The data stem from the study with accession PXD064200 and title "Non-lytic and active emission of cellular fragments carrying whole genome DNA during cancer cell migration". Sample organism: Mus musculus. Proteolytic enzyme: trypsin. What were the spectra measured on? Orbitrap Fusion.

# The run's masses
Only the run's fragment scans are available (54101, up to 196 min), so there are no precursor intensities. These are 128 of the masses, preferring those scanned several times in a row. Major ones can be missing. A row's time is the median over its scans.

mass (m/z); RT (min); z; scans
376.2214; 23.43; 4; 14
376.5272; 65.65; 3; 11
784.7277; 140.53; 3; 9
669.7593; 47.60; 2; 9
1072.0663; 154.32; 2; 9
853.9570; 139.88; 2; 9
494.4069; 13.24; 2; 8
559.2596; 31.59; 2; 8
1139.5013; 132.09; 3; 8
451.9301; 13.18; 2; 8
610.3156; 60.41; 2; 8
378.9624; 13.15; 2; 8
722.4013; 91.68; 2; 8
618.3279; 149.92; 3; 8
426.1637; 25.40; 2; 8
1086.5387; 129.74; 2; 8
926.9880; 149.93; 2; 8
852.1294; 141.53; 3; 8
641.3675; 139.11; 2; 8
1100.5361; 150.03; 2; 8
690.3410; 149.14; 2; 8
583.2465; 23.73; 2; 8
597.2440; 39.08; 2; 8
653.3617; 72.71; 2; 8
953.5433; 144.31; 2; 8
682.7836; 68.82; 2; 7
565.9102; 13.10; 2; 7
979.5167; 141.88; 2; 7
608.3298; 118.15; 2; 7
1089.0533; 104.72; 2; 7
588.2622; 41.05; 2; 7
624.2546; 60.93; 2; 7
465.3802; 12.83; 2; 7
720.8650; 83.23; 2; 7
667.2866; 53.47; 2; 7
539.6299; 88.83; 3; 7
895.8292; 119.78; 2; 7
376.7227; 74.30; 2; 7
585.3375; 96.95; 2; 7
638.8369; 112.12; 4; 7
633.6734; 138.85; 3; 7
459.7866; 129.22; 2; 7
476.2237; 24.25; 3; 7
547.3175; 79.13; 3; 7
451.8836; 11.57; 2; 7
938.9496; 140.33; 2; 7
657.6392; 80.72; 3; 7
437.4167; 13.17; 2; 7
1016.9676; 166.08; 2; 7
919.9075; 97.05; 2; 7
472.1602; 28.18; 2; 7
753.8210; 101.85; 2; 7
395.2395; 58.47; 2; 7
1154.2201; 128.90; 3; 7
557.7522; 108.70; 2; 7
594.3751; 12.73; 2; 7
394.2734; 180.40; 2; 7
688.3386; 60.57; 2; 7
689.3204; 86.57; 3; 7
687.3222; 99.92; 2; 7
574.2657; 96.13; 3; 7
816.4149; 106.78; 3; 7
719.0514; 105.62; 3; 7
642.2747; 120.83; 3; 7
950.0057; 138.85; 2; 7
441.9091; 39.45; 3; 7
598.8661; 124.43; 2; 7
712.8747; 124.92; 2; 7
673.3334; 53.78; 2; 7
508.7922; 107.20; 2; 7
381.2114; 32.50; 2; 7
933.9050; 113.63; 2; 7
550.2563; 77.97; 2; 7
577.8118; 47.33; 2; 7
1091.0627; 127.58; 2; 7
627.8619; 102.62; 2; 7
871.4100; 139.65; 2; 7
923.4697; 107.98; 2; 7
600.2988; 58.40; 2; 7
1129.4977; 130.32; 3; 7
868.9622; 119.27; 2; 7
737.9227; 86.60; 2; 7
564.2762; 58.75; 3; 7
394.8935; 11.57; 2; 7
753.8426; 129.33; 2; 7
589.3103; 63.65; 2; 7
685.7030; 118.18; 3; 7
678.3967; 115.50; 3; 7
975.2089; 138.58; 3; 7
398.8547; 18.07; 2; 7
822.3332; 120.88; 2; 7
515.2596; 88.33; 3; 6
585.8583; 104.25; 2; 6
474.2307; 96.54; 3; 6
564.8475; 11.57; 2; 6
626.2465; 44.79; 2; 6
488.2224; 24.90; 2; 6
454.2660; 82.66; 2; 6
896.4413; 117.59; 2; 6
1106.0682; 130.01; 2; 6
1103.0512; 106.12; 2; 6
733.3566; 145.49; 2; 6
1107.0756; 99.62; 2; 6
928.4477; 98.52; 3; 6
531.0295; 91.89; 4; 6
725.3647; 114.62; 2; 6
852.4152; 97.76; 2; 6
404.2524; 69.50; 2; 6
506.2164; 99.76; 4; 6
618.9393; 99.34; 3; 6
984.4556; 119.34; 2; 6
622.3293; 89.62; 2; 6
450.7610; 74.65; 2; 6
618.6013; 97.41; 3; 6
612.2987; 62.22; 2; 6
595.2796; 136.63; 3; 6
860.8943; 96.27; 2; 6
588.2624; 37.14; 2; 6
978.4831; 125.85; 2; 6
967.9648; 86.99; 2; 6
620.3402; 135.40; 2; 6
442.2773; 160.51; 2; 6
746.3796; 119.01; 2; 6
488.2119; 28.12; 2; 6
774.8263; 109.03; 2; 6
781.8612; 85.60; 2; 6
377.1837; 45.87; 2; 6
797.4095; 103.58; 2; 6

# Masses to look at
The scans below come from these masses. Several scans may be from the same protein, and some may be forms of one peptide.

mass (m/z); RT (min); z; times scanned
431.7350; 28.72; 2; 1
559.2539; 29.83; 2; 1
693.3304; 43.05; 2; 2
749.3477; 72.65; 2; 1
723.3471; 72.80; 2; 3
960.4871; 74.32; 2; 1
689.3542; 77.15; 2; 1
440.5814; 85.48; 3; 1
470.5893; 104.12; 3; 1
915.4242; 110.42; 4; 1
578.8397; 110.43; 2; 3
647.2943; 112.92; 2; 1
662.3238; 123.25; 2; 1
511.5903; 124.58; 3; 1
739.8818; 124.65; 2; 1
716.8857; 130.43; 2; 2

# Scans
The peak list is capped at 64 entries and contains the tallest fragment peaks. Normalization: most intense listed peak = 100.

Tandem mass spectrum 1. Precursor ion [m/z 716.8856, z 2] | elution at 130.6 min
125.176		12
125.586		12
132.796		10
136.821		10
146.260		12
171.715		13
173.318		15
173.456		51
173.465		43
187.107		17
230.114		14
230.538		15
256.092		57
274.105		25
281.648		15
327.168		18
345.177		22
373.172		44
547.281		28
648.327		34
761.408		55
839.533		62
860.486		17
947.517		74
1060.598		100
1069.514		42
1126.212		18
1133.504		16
Rank 1: DTGVISVLTSGLDR - 0.99
From: Cadherin-1 (Cdh1, P09803)
Ion assignments:
internal-SV	187.107
b3-H2O	256.092
b3	274.105
a4	345.177
b4	373.172
y5	547.281
y6	648.327
y7	761.408
y8	860.486
y9	947.517
y10	1060.598

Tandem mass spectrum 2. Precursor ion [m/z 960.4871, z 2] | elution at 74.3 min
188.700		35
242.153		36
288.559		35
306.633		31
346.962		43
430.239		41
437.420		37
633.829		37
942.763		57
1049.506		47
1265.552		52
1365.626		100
Rank 1: LQSLLTSQENSSTTSPAR - 0.60; other - 0.40
From: Complement component receptor 1-like protein (Cr1l, Q64735), if the peptide is right
Ion assignments:
b2	242.153
y4	430.239
y10	1049.506
y13	1365.626

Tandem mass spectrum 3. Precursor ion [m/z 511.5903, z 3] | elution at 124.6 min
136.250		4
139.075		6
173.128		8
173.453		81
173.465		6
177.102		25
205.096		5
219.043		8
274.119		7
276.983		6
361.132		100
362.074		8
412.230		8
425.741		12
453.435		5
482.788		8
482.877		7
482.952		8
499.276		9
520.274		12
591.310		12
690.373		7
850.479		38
Rank 1: GFLGC[Carboxymethyl]FPDIIGAHK - 0.90
From: Sorting nexin-9 (Snx9, Q91VH2)
Ion assignments:
a2	177.102
b2	205.096
y4	412.230
y8++	425.741
y9++	499.276
y8	850.479

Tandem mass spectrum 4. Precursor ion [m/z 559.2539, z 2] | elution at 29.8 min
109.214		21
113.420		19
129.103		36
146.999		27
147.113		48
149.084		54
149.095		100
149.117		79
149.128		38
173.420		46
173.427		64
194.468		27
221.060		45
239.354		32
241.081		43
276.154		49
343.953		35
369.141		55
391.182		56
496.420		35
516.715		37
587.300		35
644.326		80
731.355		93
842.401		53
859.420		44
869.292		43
Rank 1: EEQSGPVDEK - 0.99
From: Vacuolar protein sorting-associated protein 4B (Vps4b, P46467)
Ion assignments:
y1-H2O	129.103
y1	147.113
b2-H2O	241.081
y2	276.154
b3-H2O	369.141
y3	391.182
y5	587.300
y6	644.326
y7	731.355
y8-NH3	842.401
y8	859.420

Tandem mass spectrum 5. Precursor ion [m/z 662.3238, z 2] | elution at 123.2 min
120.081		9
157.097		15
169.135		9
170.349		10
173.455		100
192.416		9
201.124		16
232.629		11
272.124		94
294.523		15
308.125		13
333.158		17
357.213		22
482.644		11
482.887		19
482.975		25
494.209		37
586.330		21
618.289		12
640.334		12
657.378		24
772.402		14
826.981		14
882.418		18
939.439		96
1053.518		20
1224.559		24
Rank 1: VGDIGGFAIWC[Carboxymethyl]K - 0.99
From: Multivesicular body subunit 12A (Mvb12a, Q78HU3)
Ion assignments:
imm(F)	120.081
b2	157.097
b3	272.124
y2	308.125
internal-GGFA	333.158
y3	494.209
y7	882.418
y8	939.439

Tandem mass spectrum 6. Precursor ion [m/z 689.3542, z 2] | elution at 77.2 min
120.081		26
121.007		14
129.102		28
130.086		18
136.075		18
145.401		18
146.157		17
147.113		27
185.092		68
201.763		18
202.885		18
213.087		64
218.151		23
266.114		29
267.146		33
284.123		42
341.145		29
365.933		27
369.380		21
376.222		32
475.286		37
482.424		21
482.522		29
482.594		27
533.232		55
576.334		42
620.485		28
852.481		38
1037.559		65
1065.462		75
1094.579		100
Rank 1: DPAGGQYLTVSAAK - 0.99
From: Nephronectin (Npnt, Q91V88)
Ion assignments:
y1-H2O	129.102
y1-NH3	130.086
imm(Y)	136.075
y1	147.113
a2	185.092
b2	213.087
y2	218.151
b3-H2O	266.114
b3	284.123
b4	341.145
y4	376.222
y5	475.286
y6	576.334
y8	852.481
y10	1037.559
y11	1094.579

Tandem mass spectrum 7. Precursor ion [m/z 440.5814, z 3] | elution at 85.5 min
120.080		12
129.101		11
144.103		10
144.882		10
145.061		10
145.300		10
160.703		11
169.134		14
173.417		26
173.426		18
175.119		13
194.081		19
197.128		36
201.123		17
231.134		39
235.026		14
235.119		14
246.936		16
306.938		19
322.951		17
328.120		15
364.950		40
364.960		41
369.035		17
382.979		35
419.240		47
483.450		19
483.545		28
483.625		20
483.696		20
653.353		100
Rank 1: no peptide assigned

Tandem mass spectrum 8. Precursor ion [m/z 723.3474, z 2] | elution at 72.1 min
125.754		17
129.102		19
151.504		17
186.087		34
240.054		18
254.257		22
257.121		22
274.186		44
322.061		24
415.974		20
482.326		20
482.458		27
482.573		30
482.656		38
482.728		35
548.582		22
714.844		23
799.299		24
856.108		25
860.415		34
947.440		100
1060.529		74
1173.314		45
Rank 1: unassigned

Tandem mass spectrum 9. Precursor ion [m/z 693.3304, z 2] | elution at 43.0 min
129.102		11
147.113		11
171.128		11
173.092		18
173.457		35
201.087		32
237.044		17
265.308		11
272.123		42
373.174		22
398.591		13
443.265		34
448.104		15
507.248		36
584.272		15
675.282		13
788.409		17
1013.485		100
Rank 1: none found

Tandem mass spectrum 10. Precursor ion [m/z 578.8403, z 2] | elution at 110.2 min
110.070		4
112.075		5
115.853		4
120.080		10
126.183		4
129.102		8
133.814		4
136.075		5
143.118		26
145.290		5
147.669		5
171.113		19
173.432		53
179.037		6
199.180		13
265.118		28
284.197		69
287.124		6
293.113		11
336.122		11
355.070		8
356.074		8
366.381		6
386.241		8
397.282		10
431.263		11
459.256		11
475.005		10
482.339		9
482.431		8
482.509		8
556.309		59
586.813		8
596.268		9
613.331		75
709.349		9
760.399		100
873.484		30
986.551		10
Rank 1: GILLFGPPGTGK - 0.99
From: Vacuolar protein sorting-associated protein 4B (Vps4b, P46467) (or a close relative)
Ion assignments:
imm(F)	120.080
y1-H2O	129.102
a2	143.118
b2	171.113
b3	284.197
b4	397.282
internal-LLFG	431.263
y5	459.256
y6	556.309
y7	613.331
y8	760.399
y9	873.484

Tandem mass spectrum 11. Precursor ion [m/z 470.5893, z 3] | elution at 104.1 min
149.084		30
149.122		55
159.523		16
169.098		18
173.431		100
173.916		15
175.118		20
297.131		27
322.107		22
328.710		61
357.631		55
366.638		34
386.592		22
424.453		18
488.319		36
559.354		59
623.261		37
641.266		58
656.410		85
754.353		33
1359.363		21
Rank 1: HTWSELPALLSR - 0.90
From: Ectonucleoside triphosphate diphosphohydrolase 3 (Entpd3, Q8BFW6)
Ion assignments:
internal-PA	169.098
y1	175.118
y6++	328.710
y4	488.319
y5	559.354
b5-H2O	623.261
b5	641.266
y6	656.410
b6	754.353

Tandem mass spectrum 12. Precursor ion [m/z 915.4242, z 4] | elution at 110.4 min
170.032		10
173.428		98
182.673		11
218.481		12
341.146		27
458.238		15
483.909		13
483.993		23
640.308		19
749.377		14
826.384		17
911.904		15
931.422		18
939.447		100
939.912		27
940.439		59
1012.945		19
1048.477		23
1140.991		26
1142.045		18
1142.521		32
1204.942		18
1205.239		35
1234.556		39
Rank 1: no confident match

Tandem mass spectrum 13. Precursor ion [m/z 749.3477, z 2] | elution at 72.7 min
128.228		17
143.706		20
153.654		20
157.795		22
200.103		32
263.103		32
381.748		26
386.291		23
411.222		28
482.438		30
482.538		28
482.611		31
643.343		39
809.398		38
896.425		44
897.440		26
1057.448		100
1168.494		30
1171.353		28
Rank 1: AGALQC[Carboxymethyl]SPSDVYTK - 0.90
From: Talin-1 (Tln1, P26039)
Ion assignments:
b3	200.103
y3	411.222
y7	809.398
y8	896.425
y9	1057.448
y10-NH3	1168.494

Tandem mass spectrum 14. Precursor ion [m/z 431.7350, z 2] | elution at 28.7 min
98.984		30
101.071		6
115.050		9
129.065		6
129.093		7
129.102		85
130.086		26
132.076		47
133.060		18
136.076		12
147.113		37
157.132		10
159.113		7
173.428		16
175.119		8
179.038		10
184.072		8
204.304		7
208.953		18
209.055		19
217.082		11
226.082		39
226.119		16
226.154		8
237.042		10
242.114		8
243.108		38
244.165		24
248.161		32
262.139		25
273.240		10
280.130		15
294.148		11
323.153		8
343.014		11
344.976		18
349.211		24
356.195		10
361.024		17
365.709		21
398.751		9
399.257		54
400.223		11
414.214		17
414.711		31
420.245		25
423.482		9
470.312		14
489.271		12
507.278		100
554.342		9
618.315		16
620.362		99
Rank 1: NQLSATTK - 0.99
From: Centrosomal protein of 55 kDa (Cep55, Q8BT07)
Ion assignments:
imm(Q)	101.071
y1-H2O	129.102
y1-NH3	130.086
y1	147.113
b2-NH3	226.082
b2	243.108
y2	248.161
y3	349.211
b3	356.195
y7-H2O++	365.709
internal-QLSA	400.223
y4	420.245
y5-H2O	489.271
y5	507.278
y6	620.362

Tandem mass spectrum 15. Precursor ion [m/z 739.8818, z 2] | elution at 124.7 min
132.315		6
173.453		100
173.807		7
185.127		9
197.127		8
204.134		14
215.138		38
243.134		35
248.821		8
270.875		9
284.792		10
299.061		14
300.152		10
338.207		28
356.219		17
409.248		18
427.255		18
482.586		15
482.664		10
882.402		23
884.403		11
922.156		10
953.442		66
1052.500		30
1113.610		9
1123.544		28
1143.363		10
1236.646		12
Rank 1: ELLAVAC[Carboxymethyl]EQFLGK - 0.99
From: Flotillin-2 (Flot2, Q60634)
Ion assignments:
internal-LA	185.127
y2	204.134
a2	215.138
b2	243.134
b3-H2O	338.207
b3	356.219
b4-H2O	409.248
b4	427.255
y7	882.402
y8	953.442
y9	1052.500
y10	1123.544

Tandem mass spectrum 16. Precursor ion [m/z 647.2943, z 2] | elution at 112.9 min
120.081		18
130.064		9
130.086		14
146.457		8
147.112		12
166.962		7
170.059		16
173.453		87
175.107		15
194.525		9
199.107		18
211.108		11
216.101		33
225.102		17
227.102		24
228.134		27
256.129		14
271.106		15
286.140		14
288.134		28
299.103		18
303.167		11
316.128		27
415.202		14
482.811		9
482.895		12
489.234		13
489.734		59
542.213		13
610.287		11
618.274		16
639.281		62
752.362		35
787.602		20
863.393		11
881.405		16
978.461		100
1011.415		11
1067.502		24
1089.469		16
Rank 1: WEPELPSC[Carboxymethyl]FK - 0.99
From: Complement component receptor 1-like protein (Cr1l, Q64735)
Ion assignments:
imm(F)	120.081
y1-NH3	130.086
y1	147.112
internal-EP-CO	199.107
internal-EP	227.102
a2	288.134
b2	316.128
y8++	489.734
y5	639.281
b6	752.362
y7-H2O	863.393
y7	881.405
y8	978.461

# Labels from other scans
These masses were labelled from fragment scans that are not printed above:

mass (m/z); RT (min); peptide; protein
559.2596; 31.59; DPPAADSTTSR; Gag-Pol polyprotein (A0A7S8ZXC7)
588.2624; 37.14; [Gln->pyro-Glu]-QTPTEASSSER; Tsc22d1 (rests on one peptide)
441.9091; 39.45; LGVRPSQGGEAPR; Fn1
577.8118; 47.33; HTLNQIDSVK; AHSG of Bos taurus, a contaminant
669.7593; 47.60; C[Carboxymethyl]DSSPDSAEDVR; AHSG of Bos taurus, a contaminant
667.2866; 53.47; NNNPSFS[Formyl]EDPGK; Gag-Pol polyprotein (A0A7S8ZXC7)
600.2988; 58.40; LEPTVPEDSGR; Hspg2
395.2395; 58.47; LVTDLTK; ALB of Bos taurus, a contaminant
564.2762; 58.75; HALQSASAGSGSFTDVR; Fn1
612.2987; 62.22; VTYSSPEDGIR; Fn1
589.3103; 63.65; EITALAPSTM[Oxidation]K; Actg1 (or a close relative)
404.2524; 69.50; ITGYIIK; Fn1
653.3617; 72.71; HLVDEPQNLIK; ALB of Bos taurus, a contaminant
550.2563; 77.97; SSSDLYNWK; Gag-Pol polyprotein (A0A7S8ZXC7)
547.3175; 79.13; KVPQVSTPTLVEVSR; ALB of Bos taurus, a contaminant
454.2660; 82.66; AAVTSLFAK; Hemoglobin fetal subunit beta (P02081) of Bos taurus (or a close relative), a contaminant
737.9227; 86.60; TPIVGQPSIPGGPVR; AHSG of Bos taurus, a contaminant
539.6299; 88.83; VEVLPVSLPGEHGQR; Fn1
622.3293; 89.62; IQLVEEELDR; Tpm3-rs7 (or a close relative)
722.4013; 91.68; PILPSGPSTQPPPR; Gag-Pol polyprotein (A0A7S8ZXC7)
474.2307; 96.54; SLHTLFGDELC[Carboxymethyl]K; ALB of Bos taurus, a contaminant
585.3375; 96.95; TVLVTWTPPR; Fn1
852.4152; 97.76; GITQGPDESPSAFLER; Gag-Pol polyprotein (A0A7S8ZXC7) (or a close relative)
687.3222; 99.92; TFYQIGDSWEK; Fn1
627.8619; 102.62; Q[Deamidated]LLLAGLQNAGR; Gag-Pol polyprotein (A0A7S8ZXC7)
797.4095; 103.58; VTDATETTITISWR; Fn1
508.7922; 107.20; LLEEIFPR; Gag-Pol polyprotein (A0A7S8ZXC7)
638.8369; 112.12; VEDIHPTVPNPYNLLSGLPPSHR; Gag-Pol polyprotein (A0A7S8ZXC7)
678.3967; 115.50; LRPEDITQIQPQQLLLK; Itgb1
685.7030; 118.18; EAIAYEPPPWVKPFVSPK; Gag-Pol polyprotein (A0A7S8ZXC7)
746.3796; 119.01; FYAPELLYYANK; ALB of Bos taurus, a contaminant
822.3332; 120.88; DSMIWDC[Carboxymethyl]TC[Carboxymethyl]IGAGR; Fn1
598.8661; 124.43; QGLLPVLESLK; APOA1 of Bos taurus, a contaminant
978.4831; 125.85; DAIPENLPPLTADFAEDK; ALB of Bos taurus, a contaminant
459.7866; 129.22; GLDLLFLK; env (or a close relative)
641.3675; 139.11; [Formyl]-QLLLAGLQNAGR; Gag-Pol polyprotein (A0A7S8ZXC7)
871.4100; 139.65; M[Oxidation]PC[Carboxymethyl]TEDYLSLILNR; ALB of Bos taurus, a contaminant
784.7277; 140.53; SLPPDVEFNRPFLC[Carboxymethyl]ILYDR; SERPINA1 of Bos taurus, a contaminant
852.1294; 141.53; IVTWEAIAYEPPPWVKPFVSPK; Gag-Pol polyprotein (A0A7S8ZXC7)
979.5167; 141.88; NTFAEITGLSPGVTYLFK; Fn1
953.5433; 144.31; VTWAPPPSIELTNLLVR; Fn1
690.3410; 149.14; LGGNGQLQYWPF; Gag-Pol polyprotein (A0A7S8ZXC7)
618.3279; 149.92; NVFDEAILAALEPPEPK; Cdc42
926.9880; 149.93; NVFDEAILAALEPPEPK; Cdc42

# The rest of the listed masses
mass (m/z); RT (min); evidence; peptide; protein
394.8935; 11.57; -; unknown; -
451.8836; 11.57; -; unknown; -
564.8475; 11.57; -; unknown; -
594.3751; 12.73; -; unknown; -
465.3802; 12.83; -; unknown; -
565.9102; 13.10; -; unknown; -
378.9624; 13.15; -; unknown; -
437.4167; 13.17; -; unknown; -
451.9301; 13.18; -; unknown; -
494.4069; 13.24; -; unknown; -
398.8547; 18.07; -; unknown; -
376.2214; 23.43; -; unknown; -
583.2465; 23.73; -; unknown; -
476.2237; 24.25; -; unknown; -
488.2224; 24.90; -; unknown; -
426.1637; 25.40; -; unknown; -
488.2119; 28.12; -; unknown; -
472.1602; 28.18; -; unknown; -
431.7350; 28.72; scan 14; NQLSATTK; Cep55
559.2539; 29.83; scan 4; EEQSGPVDEK; Vps4b
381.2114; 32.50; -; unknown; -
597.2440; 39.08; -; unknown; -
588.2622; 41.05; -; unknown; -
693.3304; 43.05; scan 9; unknown; -
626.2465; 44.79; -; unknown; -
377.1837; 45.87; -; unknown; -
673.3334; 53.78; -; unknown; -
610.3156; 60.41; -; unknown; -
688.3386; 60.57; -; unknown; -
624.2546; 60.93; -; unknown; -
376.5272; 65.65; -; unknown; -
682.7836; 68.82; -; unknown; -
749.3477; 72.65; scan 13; AGALQC[Carboxymethyl]SPSDVYTK; Tln1
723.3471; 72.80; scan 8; unknown; -
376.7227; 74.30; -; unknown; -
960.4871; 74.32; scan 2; LQSLLTSQENSSTTSPAR (uncertain); Cr1l, if the peptide is right
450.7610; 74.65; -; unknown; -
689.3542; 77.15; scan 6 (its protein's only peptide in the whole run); DPAGGQYLTVSAAK; Npnt (rests on one peptide)
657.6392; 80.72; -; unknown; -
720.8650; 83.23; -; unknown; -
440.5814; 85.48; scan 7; unknown; -
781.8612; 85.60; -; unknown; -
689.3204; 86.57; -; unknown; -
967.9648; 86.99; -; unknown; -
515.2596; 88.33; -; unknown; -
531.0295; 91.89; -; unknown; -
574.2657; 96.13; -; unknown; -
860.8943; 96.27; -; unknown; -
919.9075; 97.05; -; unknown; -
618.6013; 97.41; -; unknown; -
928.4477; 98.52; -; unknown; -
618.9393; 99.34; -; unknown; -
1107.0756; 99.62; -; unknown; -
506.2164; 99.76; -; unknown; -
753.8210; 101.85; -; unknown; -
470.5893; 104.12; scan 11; HTWSELPALLSR; Entpd3
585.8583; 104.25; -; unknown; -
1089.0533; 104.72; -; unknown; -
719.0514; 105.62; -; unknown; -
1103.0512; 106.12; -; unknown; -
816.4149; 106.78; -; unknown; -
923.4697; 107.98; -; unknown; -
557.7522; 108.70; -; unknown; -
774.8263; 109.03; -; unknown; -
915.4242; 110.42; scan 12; unknown; -
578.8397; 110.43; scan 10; GILLFGPPGTGK; Vps4b (or a close relative)
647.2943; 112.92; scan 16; WEPELPSC[Carboxymethyl]FK; Cr1l
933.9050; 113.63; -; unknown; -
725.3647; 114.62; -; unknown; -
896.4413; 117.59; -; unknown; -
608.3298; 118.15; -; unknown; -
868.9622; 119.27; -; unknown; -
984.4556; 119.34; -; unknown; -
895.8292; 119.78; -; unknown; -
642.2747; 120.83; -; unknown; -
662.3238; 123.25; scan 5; VGDIGGFAIWC[Carboxymethyl]K; Mvb12a
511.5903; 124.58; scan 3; GFLGC[Carboxymethyl]FPDIIGAHK; Snx9
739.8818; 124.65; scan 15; ELLAVAC[Carboxymethyl]EQFLGK; Flot2
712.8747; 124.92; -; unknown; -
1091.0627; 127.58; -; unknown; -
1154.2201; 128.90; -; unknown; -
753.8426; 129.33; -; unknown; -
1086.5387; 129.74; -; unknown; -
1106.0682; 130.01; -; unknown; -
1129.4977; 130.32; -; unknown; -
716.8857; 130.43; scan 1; DTGVISVLTSGLDR; Cdh1
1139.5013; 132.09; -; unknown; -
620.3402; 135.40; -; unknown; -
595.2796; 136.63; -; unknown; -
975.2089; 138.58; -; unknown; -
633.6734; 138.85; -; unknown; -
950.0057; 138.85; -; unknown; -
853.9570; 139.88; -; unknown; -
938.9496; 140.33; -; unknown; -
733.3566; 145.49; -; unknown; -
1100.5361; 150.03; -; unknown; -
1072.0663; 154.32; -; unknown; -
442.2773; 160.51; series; probably a PEG-type polymer or detergent, one of a series with steps of C2H4O; -
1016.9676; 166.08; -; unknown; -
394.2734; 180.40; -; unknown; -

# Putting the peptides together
- Scans 4 and 10: 2 peptides of Vacuolar protein sorting-associated protein 4B (Vps4b, P46467). These scans cover residues 89-98 and 169-180 of its 444 residues. 1 of the peptides could also come from a close relative.